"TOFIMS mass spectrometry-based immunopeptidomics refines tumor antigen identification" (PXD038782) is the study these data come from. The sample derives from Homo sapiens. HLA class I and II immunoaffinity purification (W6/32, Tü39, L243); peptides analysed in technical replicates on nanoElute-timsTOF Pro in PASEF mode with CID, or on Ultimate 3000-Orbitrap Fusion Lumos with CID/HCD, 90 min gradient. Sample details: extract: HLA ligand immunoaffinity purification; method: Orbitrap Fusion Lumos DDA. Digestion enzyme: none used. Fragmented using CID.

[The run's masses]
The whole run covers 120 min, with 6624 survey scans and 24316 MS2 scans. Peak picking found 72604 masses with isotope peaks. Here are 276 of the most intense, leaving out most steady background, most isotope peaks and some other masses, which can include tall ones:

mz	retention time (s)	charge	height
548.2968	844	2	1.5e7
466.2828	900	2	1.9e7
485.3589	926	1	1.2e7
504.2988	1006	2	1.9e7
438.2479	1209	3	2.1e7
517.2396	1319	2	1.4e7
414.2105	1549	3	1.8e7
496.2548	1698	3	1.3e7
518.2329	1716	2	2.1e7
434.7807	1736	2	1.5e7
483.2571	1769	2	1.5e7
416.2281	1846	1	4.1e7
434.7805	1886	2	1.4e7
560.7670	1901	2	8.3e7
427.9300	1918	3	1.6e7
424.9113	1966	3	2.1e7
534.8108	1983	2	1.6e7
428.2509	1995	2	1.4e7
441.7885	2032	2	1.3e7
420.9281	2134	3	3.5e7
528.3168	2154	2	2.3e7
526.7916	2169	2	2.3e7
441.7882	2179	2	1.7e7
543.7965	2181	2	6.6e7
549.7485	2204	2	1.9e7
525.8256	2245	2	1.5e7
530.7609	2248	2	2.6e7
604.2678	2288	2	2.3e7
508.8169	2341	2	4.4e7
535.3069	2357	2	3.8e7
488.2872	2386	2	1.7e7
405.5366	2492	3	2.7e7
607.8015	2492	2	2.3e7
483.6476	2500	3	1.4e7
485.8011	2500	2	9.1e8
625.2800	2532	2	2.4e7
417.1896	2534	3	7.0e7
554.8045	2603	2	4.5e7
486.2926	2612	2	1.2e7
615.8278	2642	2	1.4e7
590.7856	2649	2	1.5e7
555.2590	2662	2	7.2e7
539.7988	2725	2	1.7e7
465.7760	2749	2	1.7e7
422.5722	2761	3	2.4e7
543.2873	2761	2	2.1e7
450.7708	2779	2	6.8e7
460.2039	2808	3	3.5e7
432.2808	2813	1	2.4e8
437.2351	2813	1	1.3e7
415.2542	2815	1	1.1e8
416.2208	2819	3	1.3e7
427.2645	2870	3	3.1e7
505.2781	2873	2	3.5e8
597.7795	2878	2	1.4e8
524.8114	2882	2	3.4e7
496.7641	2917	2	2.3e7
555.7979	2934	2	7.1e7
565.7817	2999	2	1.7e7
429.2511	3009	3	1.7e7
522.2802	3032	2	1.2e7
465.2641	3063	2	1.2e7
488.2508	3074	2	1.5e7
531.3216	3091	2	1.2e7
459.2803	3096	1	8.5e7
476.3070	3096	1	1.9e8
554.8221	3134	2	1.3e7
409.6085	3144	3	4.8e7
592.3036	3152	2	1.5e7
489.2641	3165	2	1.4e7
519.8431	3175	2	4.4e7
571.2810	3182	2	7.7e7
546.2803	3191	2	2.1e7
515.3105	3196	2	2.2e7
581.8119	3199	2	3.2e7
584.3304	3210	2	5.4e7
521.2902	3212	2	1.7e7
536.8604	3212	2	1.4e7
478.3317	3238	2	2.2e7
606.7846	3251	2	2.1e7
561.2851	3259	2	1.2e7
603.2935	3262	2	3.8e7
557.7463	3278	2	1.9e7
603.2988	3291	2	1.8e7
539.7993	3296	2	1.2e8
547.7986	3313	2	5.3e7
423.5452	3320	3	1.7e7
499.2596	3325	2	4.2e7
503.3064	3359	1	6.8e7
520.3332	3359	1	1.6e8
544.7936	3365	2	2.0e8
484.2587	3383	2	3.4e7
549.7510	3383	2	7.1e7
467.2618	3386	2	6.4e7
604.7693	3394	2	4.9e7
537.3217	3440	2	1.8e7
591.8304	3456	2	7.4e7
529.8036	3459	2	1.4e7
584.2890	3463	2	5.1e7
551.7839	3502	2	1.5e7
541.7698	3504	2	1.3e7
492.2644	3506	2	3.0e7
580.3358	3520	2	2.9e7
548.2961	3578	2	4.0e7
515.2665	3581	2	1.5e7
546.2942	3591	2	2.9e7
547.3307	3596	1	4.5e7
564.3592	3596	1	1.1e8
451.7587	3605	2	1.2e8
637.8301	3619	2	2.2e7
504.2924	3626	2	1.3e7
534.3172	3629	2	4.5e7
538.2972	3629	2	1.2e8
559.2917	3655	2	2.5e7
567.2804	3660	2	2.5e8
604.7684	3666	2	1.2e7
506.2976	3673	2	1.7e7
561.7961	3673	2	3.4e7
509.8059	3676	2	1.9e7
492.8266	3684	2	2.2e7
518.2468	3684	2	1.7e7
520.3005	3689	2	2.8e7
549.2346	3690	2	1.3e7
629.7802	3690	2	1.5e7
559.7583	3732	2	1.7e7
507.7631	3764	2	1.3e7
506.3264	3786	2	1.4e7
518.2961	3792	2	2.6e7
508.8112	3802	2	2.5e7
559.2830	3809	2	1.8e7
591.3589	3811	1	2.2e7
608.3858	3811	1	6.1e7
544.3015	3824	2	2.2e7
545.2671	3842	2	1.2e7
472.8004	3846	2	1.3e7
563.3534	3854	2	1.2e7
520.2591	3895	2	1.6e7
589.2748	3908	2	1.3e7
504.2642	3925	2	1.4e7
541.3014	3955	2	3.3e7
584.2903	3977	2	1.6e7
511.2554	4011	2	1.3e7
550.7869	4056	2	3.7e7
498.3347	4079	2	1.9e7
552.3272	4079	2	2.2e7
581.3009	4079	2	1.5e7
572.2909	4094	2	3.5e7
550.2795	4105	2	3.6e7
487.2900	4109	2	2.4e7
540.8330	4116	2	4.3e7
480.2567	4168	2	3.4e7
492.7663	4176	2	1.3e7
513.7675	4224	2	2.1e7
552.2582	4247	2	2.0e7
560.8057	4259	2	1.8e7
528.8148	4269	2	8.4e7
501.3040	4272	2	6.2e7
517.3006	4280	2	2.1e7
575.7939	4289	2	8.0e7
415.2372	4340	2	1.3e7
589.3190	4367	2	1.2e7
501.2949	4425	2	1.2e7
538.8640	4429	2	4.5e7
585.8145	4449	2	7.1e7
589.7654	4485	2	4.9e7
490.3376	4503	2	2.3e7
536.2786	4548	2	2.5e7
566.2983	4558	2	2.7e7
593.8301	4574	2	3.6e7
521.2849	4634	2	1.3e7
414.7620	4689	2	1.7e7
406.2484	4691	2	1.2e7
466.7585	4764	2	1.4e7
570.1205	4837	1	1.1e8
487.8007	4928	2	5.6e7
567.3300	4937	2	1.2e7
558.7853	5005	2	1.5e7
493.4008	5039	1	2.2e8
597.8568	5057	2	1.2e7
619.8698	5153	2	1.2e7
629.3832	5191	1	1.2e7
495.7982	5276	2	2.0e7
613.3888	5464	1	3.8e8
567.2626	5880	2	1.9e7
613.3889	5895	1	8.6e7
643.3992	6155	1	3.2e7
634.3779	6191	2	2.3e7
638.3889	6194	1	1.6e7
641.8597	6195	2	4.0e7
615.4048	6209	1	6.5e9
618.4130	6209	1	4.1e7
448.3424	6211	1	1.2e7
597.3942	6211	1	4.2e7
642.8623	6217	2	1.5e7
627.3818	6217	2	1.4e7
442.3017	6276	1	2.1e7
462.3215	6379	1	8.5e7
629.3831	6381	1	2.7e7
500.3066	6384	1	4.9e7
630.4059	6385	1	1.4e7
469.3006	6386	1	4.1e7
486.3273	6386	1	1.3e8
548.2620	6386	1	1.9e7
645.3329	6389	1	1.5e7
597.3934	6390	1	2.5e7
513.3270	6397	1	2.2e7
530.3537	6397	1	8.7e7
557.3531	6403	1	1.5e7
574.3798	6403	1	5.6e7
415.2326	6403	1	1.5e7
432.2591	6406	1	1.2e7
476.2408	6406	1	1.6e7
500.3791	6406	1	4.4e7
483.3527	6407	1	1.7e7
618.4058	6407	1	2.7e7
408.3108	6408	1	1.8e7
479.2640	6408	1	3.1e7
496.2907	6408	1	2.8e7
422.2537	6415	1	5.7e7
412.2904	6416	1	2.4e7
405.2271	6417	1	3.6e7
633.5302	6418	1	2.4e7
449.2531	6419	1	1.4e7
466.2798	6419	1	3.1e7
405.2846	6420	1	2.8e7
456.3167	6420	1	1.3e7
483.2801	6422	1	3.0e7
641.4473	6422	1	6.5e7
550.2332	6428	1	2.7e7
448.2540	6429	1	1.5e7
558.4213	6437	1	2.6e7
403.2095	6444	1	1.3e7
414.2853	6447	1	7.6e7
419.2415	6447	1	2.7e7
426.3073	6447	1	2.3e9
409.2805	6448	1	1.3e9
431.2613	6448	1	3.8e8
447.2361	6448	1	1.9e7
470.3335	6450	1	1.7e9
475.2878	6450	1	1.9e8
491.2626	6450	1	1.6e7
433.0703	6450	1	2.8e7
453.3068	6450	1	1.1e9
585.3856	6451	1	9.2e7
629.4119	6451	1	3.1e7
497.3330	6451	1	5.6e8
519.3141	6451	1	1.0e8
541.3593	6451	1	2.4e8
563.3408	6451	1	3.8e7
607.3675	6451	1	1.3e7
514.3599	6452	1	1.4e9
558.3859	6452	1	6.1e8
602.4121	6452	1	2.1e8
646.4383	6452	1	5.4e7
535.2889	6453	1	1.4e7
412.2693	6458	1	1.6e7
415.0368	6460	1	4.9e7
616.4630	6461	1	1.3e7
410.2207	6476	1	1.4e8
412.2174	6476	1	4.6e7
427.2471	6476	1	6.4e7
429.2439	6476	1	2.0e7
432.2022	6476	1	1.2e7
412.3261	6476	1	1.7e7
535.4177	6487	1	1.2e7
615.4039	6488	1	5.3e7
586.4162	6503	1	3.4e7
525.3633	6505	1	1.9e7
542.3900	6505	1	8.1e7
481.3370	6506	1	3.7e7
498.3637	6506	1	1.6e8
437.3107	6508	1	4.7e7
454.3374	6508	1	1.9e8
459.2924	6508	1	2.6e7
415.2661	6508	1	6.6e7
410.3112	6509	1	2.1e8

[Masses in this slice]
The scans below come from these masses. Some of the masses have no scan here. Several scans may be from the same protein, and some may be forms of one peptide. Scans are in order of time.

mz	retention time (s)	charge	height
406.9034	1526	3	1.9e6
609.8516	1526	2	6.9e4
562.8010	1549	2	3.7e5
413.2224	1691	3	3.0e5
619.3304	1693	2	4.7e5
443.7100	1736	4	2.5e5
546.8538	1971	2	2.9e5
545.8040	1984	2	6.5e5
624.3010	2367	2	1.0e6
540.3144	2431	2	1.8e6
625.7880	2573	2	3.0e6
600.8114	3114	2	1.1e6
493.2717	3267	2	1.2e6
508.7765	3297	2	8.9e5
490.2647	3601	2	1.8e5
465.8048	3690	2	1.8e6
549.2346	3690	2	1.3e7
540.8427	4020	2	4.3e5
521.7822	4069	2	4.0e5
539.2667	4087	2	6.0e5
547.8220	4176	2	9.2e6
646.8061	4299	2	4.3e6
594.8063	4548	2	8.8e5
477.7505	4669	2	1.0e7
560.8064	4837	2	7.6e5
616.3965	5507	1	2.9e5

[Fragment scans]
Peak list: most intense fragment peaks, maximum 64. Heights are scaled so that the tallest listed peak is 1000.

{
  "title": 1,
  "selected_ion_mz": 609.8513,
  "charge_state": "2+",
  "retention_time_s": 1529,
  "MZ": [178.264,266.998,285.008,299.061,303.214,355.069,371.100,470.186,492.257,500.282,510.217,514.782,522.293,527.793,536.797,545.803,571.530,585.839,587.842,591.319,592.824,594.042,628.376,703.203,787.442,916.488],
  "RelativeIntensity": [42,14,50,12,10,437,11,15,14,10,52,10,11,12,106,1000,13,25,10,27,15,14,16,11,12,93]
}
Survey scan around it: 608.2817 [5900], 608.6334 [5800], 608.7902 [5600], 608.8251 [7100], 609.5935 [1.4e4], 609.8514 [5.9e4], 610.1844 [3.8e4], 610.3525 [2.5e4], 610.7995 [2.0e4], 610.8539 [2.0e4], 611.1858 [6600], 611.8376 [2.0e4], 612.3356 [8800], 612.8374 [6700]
Candidates:
#1 STFRVPVERK - good
Source protein: Ceruloplasmin (CP, P00450)
Annotated peaks:
y2 303.214
b4 492.257
b9-H2O^2 527.793
b9^2 536.797
b5 591.319
y5 628.376
b7 787.442
b8 916.488

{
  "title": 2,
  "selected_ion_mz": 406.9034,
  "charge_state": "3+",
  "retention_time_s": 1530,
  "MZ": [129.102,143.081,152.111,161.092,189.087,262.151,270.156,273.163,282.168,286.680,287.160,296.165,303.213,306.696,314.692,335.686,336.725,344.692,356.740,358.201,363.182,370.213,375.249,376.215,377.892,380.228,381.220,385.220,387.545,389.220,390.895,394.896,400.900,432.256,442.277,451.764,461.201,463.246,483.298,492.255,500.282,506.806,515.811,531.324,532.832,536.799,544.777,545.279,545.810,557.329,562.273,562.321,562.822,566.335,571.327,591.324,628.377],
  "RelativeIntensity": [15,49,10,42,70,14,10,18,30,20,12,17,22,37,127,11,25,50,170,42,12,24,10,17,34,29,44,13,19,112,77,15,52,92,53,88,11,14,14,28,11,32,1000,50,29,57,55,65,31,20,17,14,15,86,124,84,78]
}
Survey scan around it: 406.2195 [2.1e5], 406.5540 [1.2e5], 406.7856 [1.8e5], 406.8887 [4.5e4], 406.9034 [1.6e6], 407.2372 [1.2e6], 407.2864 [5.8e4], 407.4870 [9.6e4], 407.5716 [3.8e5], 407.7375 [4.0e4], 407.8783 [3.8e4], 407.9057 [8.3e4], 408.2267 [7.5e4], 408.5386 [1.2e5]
Same neutral mass as scan 1, at another charge and at about the same time. Shared peaks include that scan's b4, b5, b9^2, y2 and y5.
Candidates:
#1 STFRVPVERK - firm
Source protein: Ceruloplasmin (CP, P00450)
Annotated peaks:
y1-H2O 129.102
y2^2 152.111
a2 161.092
b2 189.087
b5-H2O^2 287.160
b5^2 296.165
y2 303.213
y5^2 314.692
b6-H2O^2 335.686
b6^2 344.692
y9^3 377.892
b7-H2O^2 385.220
precursor-H2O^3 400.900
y3 432.256
y7^2 442.277
b4 492.255
y8-H2O^2 506.806
y8^2 515.811
y4 531.324
b9^2 536.799
y9-H2O^2 557.329
y9^2 566.335
b5 591.324
y5 628.377

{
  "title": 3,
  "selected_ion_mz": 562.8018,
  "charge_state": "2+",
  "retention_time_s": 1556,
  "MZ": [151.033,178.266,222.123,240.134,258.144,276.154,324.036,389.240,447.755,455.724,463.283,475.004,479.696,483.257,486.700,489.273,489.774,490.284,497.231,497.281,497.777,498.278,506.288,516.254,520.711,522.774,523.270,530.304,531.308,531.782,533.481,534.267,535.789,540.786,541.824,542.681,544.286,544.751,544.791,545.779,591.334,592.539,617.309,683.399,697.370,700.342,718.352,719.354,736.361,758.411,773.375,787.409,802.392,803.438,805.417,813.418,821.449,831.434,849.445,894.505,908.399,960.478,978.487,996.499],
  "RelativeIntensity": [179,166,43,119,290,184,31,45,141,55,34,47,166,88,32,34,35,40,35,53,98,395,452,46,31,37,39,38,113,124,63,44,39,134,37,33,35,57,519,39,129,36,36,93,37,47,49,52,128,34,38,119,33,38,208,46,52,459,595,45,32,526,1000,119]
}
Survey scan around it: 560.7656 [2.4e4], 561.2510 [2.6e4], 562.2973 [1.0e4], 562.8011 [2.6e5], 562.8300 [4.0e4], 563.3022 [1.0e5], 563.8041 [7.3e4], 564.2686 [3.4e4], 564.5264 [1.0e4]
Candidates:
#1 ETFRTTIEK - firm
Source protein: Ceruloplasmin (CP, P00450)
Annotated peaks:
y2-H2O 258.144
y2 276.154
y3 389.240
y7^2 447.755
y8-H2O^2 489.273
y8-H2O^2 M+1 489.774
y4 490.284
y8^2 498.278
b4-H2O 516.254
b4 534.267
y5 591.334
b5-H2O 617.309
b6-H2O 718.352
b6 736.361
a7 821.449
b7-H2O 831.434
b7 849.445
y7 894.505
b8-H2O 960.478
b8 978.487

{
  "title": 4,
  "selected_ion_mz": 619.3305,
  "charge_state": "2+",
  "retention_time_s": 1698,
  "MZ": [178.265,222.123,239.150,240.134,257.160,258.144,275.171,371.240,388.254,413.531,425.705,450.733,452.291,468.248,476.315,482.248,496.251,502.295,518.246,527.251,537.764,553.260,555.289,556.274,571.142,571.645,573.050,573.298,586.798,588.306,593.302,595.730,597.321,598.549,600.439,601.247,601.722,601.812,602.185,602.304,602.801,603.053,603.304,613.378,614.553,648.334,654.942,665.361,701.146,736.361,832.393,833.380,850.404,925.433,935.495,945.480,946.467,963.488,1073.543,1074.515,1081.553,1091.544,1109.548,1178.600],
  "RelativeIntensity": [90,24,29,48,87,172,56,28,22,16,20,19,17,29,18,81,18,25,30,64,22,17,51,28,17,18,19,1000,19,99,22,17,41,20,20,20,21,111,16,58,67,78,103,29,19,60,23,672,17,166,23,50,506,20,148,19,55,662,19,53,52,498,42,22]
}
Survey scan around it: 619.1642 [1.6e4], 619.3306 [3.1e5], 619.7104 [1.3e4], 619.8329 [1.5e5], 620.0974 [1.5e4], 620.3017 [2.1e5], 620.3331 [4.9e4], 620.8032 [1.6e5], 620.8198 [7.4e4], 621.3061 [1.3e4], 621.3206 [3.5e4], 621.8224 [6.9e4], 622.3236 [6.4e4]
Candidates:
#1 RTLSDYNIQK - firm
Source protein: Ubiquitin-ribosomal protein eL40 fusion protein (UBA52, P62987) (or a close relative)
Annotated peaks:
y2-H2O 257.160
y2-NH3 258.144
y2 275.171
b3 371.240
y3 388.254
b7^2 425.705
b8^2 482.248
y4 502.295
b9-NH3^2 537.764
b5-H2O 555.289
b5-NH3 556.274
b5 573.298
y5-NH3 648.334
y5 665.361
b6 736.361
b7-H2O 832.393
b7-NH3 833.380
b7 850.404
a8 935.495
b8-H2O 945.480
b8-NH3 946.467
b8 963.488
b9-H2O 1073.543
b9-NH3 1074.515
y9 1081.553
b9 1091.544

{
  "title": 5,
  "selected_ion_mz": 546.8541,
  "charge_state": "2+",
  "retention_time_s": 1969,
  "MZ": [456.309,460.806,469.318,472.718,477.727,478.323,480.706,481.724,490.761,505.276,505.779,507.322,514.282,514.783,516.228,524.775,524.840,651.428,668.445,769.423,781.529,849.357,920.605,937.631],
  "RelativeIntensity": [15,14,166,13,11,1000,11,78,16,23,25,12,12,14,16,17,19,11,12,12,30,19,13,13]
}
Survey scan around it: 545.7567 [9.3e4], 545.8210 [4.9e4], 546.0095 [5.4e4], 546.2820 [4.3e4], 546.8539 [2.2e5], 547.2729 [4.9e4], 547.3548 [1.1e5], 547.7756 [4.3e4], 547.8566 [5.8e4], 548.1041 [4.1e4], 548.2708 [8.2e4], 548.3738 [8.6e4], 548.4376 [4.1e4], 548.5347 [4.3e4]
Candidates:
#1 ATLRLIIRH - firm
Source protein: Lysine-specific demethylase 2A (KDM2A, Q9Y2K7)
Annotated peaks:
y7^2 460.806
b8^2 469.318
y5 651.428
b6 668.445
b7 781.529
y7 920.605
b8 937.631

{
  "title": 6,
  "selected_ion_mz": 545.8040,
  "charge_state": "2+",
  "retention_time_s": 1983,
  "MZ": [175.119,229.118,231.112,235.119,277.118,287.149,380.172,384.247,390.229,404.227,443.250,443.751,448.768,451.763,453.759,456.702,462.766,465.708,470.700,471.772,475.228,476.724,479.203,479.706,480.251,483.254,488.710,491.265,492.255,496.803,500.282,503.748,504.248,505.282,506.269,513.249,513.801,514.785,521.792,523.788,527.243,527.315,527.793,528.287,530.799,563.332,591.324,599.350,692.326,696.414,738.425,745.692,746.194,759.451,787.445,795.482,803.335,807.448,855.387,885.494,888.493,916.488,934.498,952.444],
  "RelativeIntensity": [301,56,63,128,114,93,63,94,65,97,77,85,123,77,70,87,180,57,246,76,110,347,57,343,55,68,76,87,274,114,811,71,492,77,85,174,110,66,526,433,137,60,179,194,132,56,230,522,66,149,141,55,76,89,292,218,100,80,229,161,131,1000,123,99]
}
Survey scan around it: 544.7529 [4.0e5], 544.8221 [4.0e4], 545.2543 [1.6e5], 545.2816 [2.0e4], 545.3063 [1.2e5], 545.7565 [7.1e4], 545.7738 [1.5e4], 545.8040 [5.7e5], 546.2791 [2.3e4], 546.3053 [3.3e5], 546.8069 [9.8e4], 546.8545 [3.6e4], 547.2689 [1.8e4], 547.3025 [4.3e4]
Relative to scan 1, the neutral mass is about 128.09 Da lighter. Recurring here: that scan's b4, b5, b7 and b8. Shifted by that mass: that scan's y2 to 175.119 (y1 here), y5 to 500.282 (y4 here).
Candidates:
#1 STFRVPVER - firm
Source protein: Ceruloplasmin (CP, P00450)
Annotated peaks:
y1 175.119
y7-NH3^2 443.250
y7-NH3^2 M+1 443.751
y7^2 451.763
b4-NH3 475.228
y4-NH3 483.254
b4 492.255
y4 500.282
a5 563.332
b5 591.324
y5 599.350
y6-NH3 738.425
a7 759.451
b7 787.445
y7-NH3 885.494
a8 888.493
b8 916.488

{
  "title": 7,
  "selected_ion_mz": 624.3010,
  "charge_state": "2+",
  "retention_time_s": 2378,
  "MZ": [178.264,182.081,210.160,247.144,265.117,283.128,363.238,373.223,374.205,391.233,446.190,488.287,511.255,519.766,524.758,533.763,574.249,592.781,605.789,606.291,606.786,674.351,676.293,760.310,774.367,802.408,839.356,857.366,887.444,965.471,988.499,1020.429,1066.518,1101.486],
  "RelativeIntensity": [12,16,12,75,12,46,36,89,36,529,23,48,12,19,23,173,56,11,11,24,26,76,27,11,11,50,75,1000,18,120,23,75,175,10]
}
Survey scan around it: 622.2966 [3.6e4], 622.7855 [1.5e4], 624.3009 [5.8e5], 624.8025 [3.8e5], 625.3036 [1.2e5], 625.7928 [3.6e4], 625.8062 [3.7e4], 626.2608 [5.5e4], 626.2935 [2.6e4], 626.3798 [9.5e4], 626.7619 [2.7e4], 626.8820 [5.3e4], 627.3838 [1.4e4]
Candidates:
#1 KVYPGEQYTY - firm
Source protein: Ceruloplasmin (CP, P00450)
Annotated peaks:
y1 182.081
b2-H2O 210.160
y2-H2O 265.117
y2 283.128
a3 363.238
b3-H2O 373.223
b3-NH3 374.205
b3 391.233
y3 446.190
b4 488.287
b9-H2O^2 524.758
b9^2 533.763
y4 574.249
b6 674.351
internal PGEQYT 676.293
y6 760.310
b7 802.408
y7-H2O 839.356
y7 857.366
b8 965.471
y8 1020.429
b9 1066.518
y9-H2O 1101.486

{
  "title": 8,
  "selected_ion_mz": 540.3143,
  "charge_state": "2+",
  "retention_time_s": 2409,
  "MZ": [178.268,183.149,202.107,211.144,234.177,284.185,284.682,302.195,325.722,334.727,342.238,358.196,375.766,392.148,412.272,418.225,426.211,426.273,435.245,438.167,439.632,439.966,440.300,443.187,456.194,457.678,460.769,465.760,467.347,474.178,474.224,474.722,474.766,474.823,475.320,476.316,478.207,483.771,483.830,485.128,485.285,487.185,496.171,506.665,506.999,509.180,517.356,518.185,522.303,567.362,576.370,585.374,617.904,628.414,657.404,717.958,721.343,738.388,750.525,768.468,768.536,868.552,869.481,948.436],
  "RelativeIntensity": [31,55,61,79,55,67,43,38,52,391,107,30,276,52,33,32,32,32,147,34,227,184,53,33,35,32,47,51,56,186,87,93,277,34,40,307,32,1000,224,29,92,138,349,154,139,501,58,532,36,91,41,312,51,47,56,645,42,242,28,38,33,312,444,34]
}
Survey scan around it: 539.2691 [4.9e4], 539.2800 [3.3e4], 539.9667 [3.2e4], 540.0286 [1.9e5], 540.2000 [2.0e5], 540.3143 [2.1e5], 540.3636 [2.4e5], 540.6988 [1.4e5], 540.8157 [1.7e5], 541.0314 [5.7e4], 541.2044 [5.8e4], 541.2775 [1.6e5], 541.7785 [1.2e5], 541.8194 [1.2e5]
Candidates:
#1 IPPDQQRLI - firm
Source protein: Ubiquitin-ribosomal protein eL40 fusion protein (UBA52, P62987) (or a close relative)
Annotated peaks:
a2 183.149
b2 211.144
b7^2 418.225
y7^2 435.245
b8-H2O^2 465.760
b8^2 474.766
y8^2 483.771
y5 657.404
internal PDQQRL 738.388
y7 869.481

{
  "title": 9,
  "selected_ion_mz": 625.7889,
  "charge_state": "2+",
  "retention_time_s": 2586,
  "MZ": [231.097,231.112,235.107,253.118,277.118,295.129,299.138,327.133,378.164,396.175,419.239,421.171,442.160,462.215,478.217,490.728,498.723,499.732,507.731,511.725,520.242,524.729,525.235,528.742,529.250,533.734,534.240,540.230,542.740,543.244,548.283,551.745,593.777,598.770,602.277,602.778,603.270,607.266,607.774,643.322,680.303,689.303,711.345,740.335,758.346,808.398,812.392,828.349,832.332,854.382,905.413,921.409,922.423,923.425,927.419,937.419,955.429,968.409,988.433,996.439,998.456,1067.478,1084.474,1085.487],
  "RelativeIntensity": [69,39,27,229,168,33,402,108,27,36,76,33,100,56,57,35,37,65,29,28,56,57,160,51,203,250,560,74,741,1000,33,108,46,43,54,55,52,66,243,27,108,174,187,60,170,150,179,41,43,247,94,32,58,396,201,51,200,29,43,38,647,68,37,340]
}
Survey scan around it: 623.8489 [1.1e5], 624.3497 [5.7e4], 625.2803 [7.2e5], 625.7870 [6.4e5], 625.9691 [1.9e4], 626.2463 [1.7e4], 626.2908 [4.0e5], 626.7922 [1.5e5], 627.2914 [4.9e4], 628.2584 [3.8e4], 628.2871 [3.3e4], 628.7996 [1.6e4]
Candidates:
#1 VYREYTDASF - firm
Source protein: Ceruloplasmin (CP, P00450)
Annotated peaks:
y2-H2O 235.107
y2 253.118
b3 419.239
y4-H2O 421.171
b8-H2O^2 490.728
b8^2 499.732
b9-H2O^2 534.240
y5 540.230
b9^2 543.244
b4 548.283
b5 711.345
b6 812.392
y7 832.332
b7 927.419
y8 988.433
b8 998.456
b9-H2O 1067.478
b9 1085.487
Probable co-eluting peptide: YYDKHFTEF, charge 2, m/z 625.28; its peaks: y2 295.129, b2 327.133, y3 396.175, b3 442.160, y5 680.303, y6 808.398, b6 854.382, y7 923.425, b7 955.429, b8 1084.474

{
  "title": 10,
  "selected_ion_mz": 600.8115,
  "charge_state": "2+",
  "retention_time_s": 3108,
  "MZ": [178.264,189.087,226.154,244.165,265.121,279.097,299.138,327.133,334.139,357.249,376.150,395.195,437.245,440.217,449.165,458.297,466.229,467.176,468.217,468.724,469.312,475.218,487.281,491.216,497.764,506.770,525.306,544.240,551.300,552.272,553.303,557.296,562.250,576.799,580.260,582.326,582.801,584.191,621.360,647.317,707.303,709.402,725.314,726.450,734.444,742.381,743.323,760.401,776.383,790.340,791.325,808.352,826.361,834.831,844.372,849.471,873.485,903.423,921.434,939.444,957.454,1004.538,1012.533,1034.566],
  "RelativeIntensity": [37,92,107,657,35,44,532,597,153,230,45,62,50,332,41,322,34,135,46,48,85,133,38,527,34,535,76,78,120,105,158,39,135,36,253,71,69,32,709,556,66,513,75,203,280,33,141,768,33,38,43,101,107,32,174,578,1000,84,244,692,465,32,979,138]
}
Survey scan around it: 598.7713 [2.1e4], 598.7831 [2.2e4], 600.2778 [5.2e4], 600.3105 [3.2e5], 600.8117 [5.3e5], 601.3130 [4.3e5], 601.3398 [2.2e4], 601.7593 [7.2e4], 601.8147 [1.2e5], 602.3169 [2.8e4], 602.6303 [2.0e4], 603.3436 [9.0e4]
Candidates:
#1 STYDLYTIPK - firm
Source protein: Coatomer subunit alpha (COPA, P53621)
Annotated peaks:
b2 189.087
y2-H2O 226.154
y2 244.165
internal YD 279.097
b3-H2O 334.139
y3 357.249
b4-H2O 449.165
y4 458.297
b4 467.176
y8-H2O^2 497.764
y8^2 506.770
y9^2 557.296
b5-H2O 562.250
b5 580.260
y5 621.360
b6-H2O 725.314
y6 734.444
b6 743.323
b7-H2O 826.361
b7 844.372
y7 849.471
b8-H2O 939.444
b8 957.454
y8 1012.533

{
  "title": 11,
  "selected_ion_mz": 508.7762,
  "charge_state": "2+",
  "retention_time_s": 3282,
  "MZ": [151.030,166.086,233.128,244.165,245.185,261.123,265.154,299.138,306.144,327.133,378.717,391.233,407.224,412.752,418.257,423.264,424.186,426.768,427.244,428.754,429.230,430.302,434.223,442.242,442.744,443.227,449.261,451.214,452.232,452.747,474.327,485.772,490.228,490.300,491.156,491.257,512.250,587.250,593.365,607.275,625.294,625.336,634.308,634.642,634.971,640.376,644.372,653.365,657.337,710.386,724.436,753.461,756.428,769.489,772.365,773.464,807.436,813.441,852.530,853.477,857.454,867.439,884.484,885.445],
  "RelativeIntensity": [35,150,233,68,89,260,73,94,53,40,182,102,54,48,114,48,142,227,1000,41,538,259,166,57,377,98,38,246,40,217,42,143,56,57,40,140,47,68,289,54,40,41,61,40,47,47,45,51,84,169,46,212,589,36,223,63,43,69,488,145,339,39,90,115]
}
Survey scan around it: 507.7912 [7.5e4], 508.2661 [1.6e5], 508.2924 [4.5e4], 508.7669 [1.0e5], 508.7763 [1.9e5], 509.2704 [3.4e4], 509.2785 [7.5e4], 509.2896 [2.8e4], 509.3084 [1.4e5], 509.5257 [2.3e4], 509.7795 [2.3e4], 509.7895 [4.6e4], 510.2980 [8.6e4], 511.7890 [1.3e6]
Candidates:
#1 YPYYGKLL - firm
Source protein: Sodium/potassium-transporting ATPase subunit beta-1 (ATP1B1, P05026)
Annotated peaks:
a2 233.128
y2 245.185
b2 261.123
internal YY-CO 299.138
internal YY 327.133
y6^2 378.717
b3 424.186
y7^2 427.244
y4 430.302
b7-H2O^2 434.223
b7^2 443.227
internal YYGK 512.250
b4 587.250
y5 593.365
y6 756.428
b6 772.365
y7 853.477
a7 857.454
b7-H2O 867.439
b7 885.445

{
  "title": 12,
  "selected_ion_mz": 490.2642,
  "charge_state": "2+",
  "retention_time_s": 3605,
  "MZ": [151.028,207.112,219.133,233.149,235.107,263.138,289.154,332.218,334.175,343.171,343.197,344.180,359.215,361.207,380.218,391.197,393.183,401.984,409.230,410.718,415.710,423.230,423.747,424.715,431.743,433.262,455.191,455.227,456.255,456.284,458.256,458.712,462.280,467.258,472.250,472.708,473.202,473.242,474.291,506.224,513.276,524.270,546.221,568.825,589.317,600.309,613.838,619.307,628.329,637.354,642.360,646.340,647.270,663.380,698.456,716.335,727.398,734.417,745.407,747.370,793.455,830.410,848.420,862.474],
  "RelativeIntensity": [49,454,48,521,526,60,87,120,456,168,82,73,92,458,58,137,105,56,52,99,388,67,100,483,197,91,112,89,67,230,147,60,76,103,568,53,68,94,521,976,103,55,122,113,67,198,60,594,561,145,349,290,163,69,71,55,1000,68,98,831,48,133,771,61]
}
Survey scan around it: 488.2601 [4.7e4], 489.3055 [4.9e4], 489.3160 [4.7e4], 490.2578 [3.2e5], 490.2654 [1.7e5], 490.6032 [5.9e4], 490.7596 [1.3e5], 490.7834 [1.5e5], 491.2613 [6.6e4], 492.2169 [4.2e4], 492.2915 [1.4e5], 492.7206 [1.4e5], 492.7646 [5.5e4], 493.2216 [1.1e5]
Candidates:
#1 DARIGSFTI - firm
Source protein: Heat shock 70 kDa protein 4L (HSPA4L, O95757)
Annotated peaks:
y2 233.149
b3 343.171
y3 380.218
b8-H2O^2 415.710
y8-H2O^2 423.747
b8^2 424.715
b4 456.255
b5 513.276
y5 524.270
b6 600.309
y6 637.354
b7 747.370
y7 793.455
b8-H2O 830.410
b8 848.420
Probable co-eluting peptide: AYVGDLQTL, charge 2, m/z 490.26; its peaks: b2 235.107, b3 334.175, y3 361.207, b4 391.197, y4 474.291, b5 506.224, y5 589.317, b6 619.307, y6 646.340, y7 745.407

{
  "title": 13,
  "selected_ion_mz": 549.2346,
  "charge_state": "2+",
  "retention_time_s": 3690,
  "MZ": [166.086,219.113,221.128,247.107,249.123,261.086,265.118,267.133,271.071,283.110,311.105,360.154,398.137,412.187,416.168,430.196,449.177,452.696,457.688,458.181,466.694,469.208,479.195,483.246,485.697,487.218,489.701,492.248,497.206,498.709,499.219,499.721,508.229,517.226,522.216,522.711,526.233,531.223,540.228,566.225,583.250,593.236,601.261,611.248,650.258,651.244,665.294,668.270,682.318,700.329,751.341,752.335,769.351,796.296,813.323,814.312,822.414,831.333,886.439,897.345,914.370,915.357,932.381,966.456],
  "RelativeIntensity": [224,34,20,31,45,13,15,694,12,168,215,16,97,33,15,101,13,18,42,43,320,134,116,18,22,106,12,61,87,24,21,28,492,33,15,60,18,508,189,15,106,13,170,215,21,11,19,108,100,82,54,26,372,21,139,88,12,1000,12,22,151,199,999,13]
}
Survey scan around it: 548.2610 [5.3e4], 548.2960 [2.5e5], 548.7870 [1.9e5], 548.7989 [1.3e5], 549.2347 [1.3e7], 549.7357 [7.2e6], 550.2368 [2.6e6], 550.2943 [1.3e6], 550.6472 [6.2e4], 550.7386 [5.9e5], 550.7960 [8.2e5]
Candidates:
#1 M[Oxidation]YSVNGYTF - firm
Source protein: Ceruloplasmin (CP, P00450)
Annotated peaks:
y1 166.086
b2-CH4SO 247.107
y2-H2O 249.123
internal YT 265.118
y2 267.133
a2 283.110
b2 311.105
b3 398.137
y3-H2O 412.187
y3 430.196
y4-H2O 469.208
b4-H2O 479.195
y4 487.218
b4 497.206
precursor-H2O^2 540.228
y5-H2O 583.250
b5-H2O 593.236
y5 601.261
b5 611.248
b6-H2O 650.258
b6-NH3 651.244
b6 668.270
y6-H2O 682.318
y6 700.329
y7-H2O 769.351
b7-H2O 813.323
b7-NH3 814.312
b7 831.333
b8-H2O 914.370
b8-NH3 915.357
b8 932.381

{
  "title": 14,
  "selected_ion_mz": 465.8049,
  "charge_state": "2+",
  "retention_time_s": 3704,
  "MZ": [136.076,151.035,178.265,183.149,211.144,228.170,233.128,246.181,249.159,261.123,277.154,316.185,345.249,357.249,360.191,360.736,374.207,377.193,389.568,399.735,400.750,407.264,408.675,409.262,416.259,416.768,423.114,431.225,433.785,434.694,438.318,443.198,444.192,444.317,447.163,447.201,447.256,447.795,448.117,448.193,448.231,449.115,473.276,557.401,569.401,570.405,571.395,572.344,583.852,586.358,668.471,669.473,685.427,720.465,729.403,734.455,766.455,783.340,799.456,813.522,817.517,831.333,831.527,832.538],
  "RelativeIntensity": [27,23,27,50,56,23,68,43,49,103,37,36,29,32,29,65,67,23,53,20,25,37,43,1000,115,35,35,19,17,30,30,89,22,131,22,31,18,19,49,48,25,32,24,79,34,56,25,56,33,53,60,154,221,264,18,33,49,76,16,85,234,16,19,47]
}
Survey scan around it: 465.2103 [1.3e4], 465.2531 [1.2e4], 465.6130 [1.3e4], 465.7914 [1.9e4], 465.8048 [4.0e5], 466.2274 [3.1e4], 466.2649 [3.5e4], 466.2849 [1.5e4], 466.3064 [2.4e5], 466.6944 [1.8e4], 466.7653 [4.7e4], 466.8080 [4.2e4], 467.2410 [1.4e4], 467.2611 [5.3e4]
Candidates:
#1 IPYLVVKV - firm
Source protein: Cytoskeleton-associated protein 5 (CKAP5, Q14008)
Annotated peaks:
Y immonium 136.076
a2 183.149
b2 211.144
y2-H2O 228.170
internal PY-CO 233.128
y2 246.181
internal YL-CO 249.159
internal PY 261.123
internal YL 277.154
y3 345.249
y6^2 360.736
b3 374.207
y7-NH3^2 400.750
b7^2 407.264
y7^2 409.262
y4 444.317
internal PYLV 473.276
y5 557.401
internal PYLVV 572.344
b5 586.358
b6 685.427
y6 720.465
b7 813.522
y7 817.517

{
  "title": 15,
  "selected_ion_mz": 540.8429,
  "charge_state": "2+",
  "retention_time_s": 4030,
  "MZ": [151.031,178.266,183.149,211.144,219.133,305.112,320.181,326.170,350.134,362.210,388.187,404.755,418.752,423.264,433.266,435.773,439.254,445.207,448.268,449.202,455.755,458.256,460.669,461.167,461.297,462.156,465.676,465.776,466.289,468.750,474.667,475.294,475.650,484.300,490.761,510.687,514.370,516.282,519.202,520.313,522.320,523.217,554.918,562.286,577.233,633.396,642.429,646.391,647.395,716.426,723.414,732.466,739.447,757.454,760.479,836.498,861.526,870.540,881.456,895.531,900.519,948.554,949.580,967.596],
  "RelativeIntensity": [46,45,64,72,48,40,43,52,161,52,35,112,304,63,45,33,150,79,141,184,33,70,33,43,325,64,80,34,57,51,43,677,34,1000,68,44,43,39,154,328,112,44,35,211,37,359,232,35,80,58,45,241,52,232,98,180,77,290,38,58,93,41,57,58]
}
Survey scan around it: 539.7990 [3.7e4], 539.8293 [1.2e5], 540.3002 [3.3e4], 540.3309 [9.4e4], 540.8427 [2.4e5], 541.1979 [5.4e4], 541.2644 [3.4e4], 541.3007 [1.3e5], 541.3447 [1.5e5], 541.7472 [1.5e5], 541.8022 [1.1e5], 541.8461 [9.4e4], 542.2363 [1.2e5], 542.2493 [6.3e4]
Candidates:
#1 LPLDQRLLI - firm
Source protein: Kelch-like protein 3 (KLHL3, Q9UH77)
Annotated peaks:
a2 183.149
b2 211.144
internal PLD 326.170
b6^2 362.210
b7^2 418.752
y7^2 435.773
b4 439.254
b8-H2O^2 466.289
b8^2 475.294
y8^2 484.300
y4 514.370
y5 642.429
b6 723.414
y6-H2O 739.447
y6 757.454
b7 836.498
y7 870.540
b8 949.580
y8 967.596

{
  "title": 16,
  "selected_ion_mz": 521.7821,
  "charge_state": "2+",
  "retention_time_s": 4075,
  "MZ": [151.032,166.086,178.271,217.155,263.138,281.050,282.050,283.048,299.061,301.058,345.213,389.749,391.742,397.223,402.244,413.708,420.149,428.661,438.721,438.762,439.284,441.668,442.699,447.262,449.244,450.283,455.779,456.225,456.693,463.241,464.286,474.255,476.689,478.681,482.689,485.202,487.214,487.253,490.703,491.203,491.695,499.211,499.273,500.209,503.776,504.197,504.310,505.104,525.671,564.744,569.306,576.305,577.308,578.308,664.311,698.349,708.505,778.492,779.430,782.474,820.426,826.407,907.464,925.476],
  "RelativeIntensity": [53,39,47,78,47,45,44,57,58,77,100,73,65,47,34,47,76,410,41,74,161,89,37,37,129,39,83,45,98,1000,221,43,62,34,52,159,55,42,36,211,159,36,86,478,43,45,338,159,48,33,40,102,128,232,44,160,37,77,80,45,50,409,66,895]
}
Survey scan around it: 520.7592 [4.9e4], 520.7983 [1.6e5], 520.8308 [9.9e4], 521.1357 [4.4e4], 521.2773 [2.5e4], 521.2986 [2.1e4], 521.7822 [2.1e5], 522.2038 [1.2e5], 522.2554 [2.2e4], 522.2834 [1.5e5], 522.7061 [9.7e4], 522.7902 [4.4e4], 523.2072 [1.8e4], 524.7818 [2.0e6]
Candidates:
#1 LPWTAEQVV - firm
Source protein: Cytoskeleton-associated protein 5 (CKAP5, Q14008)
Annotated peaks:
y2 217.155
y3 345.213
b3 397.223
internal PWTA 456.225
y4 474.255
b5 569.306
b6 698.349
b7 826.407
b8-H2O 907.464
b8 925.476

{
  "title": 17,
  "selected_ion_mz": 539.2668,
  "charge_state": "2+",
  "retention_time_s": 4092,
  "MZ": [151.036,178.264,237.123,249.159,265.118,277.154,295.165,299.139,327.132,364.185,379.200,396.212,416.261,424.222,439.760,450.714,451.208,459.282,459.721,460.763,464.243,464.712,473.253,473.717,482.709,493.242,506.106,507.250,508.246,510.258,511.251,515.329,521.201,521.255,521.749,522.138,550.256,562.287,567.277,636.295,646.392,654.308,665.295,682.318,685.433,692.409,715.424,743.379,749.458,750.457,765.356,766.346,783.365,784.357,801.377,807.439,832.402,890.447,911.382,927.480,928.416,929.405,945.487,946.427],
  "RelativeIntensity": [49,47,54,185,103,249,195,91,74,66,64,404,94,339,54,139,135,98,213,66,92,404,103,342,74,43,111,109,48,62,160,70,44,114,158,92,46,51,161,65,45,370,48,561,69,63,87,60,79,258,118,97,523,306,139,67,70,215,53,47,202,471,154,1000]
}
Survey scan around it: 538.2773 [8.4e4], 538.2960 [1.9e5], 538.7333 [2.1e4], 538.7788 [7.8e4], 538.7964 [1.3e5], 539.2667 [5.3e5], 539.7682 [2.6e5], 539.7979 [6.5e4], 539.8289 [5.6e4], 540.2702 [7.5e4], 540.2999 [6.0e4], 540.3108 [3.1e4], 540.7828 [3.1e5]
Candidates:
#1 IYFSGNTYL - firm
Source protein: Ceruloplasmin (CP, P00450)
Annotated peaks:
internal TY-CO 237.123
a2 249.159
internal TY 265.118
b2 277.154
y2 295.165
y3 396.212
b3 424.222
b4-H2O 493.242
y4 510.258
b4 511.251
y5 567.277
y6-H2O 636.295
y6 654.308
b6-NH3 665.295
b6 682.318
b7-H2O 765.356
b7-NH3 766.346
b7 783.365
y7-NH3 784.357
y7 801.377
b8-H2O 928.416
b8-NH3 929.405
b8 946.427

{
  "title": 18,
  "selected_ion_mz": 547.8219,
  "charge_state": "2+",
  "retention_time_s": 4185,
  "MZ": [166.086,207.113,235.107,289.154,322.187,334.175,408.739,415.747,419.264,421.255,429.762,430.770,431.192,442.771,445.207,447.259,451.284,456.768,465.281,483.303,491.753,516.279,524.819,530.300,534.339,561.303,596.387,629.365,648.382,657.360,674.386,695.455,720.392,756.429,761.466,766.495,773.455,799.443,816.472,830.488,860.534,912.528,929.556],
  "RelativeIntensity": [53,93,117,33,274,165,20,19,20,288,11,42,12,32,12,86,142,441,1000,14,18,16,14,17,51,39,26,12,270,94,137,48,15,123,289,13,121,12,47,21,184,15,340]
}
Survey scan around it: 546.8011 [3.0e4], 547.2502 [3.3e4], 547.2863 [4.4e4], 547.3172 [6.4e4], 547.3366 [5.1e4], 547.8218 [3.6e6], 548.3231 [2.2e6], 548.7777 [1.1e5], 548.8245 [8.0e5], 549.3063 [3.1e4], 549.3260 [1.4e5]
Candidates:
#1 AYVLNIVRF - firm
Source protein: Sodium/potassium-transporting ATPase subunit beta-1 (ATP1B1, P05026)
Annotated peaks:
y1 166.086
a2 207.113
b2 235.107
y2 322.187
b3 334.175
a4 419.264
y3 421.255
y7^2 430.770
b4 447.259
b8-NH3^2 456.768
b8^2 465.281
internal NIVR 483.303
y4 534.339
b5 561.303
y5 648.382
b6-NH3 657.360
b6 674.386
b7-NH3 756.429
y6 761.466
b7 773.455
y7 860.534
b8-NH3 912.528
b8 929.556

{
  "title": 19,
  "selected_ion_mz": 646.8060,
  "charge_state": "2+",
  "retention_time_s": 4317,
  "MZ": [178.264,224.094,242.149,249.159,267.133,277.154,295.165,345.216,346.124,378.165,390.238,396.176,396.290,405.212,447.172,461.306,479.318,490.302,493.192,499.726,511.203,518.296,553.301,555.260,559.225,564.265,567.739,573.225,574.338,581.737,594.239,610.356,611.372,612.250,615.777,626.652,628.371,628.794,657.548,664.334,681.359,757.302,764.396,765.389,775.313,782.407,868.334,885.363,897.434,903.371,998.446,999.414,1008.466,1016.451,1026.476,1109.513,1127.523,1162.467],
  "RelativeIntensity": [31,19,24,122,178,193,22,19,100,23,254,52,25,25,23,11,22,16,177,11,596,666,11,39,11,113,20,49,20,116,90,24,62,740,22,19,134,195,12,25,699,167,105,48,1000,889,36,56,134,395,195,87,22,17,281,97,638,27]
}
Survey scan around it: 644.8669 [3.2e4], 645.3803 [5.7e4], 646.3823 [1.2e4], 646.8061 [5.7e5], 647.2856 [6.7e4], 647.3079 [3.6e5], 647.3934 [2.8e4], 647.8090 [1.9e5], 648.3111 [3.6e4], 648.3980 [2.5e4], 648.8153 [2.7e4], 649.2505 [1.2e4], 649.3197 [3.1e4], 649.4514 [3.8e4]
Candidates:
#1 LYLQYTDETF - firm
Source protein: Ceruloplasmin (CP, P00450)
Annotated peaks:
internal LQ 242.149
a2 249.159
y2 267.133
b2 277.154
internal TDE 346.124
y3-H2O 378.165
b3 390.238
y3 396.176
internal YLQ 405.212
internal TDET 447.172
a4 490.302
y4-H2O 493.192
y4 511.203
b4 518.296
y5-H2O 594.239
y5 612.250
b5-NH3 664.334
b5 681.359
y6-H2O 757.302
b6-H2O 764.396
y6 775.313
b6 782.407
y7-H2O 885.363
b7 897.434
y7 903.371
y8-H2O 998.446
b8-H2O 1008.466
y8 1016.451
b8 1026.476
b9-H2O 1109.513
b9 1127.523

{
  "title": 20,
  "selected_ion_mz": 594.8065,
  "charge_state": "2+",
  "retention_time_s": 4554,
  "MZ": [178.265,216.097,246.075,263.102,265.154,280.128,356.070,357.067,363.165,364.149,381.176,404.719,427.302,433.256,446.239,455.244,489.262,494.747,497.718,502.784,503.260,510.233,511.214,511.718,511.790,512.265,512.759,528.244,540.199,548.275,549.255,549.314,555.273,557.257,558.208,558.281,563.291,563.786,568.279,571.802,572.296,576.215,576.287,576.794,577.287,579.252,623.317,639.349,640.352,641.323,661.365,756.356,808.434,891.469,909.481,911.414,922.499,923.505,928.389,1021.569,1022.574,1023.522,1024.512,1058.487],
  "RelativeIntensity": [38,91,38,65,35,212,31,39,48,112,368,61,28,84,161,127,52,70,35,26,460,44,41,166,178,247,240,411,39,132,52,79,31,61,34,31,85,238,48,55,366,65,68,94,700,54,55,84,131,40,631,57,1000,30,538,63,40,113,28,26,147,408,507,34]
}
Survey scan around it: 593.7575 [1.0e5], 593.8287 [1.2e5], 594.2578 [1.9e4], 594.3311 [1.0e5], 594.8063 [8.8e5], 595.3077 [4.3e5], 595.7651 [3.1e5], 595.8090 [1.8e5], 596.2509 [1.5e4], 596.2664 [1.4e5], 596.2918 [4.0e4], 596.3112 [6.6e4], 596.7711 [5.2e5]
Candidates:
#1 RYLDLFTNF - firm
Source protein: ER lumen protein-retaining receptor 3 (KDELR3, O43731)
Annotated peaks:
internal TN 216.097
y2-NH3 263.102
y2 280.128
y3-H2O 363.165
y3-NH3 364.149
y3 381.176
b6^2 404.719
b3 433.256
b7-H2O^2 446.239
b7^2 455.244
b8-H2O^2 503.260
y4-H2O 510.233
y4-NH3 511.214
b8^2 512.265
y4 528.244
y5-H2O 623.317
y5 641.323
b5 661.365
y6 756.356
b6 808.434
b7-H2O 891.469
b7 909.481
b8 1023.522

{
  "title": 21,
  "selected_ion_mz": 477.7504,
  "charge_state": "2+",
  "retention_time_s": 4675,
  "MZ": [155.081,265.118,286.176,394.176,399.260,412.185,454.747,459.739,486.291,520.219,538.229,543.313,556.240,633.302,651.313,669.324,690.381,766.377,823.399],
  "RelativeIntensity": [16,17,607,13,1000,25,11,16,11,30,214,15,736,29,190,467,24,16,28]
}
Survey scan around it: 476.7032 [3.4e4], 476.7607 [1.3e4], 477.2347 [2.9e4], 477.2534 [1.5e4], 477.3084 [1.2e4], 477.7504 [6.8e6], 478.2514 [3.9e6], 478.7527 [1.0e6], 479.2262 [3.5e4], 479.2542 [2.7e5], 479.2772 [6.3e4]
Candidates:
#1 YTFGSLPGL - firm
Source protein: Ceruloplasmin (CP, P00450)
Annotated peaks:
internal PG 155.081
b2 265.118
y3 286.176
b3-H2O 394.176
y4 399.260
b3 412.185
y5 486.291
b5-H2O 538.229
y6 543.313
b5 556.240
b6-H2O 651.313
b6 669.324
y7 690.381
b7 766.377
b8 823.399

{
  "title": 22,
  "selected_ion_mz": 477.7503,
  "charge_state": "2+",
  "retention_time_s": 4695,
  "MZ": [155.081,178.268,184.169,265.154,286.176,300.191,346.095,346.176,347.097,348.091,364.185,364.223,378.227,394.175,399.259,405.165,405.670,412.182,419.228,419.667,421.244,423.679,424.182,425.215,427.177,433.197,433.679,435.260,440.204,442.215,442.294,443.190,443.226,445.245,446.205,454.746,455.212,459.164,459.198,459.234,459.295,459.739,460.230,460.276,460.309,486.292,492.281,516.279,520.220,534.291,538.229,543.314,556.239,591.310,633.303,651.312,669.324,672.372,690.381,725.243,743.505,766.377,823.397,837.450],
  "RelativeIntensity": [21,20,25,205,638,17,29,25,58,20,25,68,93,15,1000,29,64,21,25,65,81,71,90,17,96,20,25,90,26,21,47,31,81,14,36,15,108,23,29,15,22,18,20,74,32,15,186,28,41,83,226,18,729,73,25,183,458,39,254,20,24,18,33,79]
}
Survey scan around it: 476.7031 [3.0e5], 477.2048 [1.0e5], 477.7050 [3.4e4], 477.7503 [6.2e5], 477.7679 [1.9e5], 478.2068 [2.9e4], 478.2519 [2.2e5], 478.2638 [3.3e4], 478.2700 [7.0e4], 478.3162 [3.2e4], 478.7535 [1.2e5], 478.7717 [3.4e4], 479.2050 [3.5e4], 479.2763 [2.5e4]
Same precursor as scan 21 and at about the same time. The peaks in common include that scan's b6, b7, b8, y3, y4, y5, y6 and y7.
Candidates:
#1 YTFGSLPGL - firm
Source protein: Ceruloplasmin (CP, P00450)
Annotated peaks:
internal PG 155.081
y3 286.176
b3-H2O 394.175
y4 399.259
b3 412.182
y5 486.292
b5-H2O 538.229
y6 543.314
b5 556.239
b6-H2O 651.312
b6 669.324
y7-H2O 672.372
y7 690.381
b7 766.377
b8 823.397

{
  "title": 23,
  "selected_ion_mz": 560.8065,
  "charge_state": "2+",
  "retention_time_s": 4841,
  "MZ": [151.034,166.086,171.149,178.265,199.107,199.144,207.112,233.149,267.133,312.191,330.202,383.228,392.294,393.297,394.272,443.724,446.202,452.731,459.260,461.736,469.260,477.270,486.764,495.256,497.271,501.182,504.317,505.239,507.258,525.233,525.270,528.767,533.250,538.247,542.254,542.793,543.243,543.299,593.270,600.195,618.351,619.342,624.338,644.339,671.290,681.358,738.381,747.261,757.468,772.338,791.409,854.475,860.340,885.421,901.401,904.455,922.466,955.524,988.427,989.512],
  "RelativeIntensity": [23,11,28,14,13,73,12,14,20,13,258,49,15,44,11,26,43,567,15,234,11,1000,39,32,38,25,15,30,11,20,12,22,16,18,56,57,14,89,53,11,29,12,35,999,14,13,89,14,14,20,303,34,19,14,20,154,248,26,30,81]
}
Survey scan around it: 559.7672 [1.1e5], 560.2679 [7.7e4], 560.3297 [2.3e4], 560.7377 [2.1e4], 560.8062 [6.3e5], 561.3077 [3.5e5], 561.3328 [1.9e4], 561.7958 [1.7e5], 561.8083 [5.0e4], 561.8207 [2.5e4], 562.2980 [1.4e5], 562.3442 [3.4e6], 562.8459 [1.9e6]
Candidates:
#1 VVPSGGFFPTI - firm
Source protein: SPRY domain-containing protein 3 (SPRYD3, Q8NCJ5)
Annotated peaks:
a2 171.149
internal PT 199.107
b2 199.144
y2 233.149
y3-H2O 312.191
y3 330.202
b4 383.228
internal PSGGF 446.202
y4-H2O 459.260
y4 477.270
b6 497.271
internal PSGGFF 593.270
y5 624.338
b7 644.339
y6 681.358
y7 738.381
b8 791.409
y9-H2O 904.455
y9 922.466
b10 989.512

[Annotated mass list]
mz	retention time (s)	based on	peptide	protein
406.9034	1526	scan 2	STFRVPVERK	CP
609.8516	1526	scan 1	STFRVPVERK	CP
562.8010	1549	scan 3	ETFRTTIEK	CP
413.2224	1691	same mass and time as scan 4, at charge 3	RTLSDYNIQK	UBA52 (or a close relative)
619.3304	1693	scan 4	RTLSDYNIQK	UBA52 (or a close relative)
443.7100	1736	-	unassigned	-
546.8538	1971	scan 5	ATLRLIIRH	KDM2A
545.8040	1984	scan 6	STFRVPVER	CP
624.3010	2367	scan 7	KVYPGEQYTY	CP
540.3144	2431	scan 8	IPPDQQRLI	UBA52 (or a close relative)
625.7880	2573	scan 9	VYREYTDASF	CP
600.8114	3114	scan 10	STYDLYTIPK	COPA
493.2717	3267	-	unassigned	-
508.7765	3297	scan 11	YPYYGKLL	ATP1B1
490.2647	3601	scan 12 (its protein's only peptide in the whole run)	DARIGSFTI	HSPA4L (rests on one peptide)
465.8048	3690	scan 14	IPYLVVKV	CKAP5
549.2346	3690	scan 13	M[Oxidation]YSVNGYTF	CP
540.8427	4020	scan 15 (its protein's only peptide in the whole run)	LPLDQRLLI	KLHL3 (rests on one peptide)
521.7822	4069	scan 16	LPWTAEQVV	CKAP5
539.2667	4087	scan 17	IYFSGNTYL	CP
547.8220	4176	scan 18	AYVLNIVRF	ATP1B1
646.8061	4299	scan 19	LYLQYTDETF	CP
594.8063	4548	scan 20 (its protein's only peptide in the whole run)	RYLDLFTNF	KDELR3 (rests on one peptide)
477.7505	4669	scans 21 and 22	YTFGSLPGL	CP
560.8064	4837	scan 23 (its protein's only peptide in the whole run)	VVPSGGFFPTI	SPRYD3 (rests on one peptide)
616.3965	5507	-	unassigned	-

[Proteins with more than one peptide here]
- Scans 1, 2, 3, 6, 7, 9, 13, 17, 19, 21 and 22: 9 peptides of Ceruloplasmin (CP, P00450). These scans cover residues 71-86, 148-157, 259-273, 424-433, 658-666 and 790-799 of its 1065 residues.
- Scans 4 and 8: 2 peptides of Ubiquitin-ribosomal protein eL40 fusion protein (UBA52, P62987). These scans cover residues 36-44 and 54-63 of its 128 residues. Each could also come from a close relative.
- Scans 11 and 18: 2 peptides of Sodium/potassium-transporting ATPase subunit beta-1 (ATP1B1, P05026). These scans cover residues 100-108 and 243-250 of its 303 residues.
- Scans 14 and 16: 2 peptides of Cytoskeleton-associated protein 5 (CKAP5, Q14008). These scans cover residues 712-720 and 1291-1298 of its 2032 residues.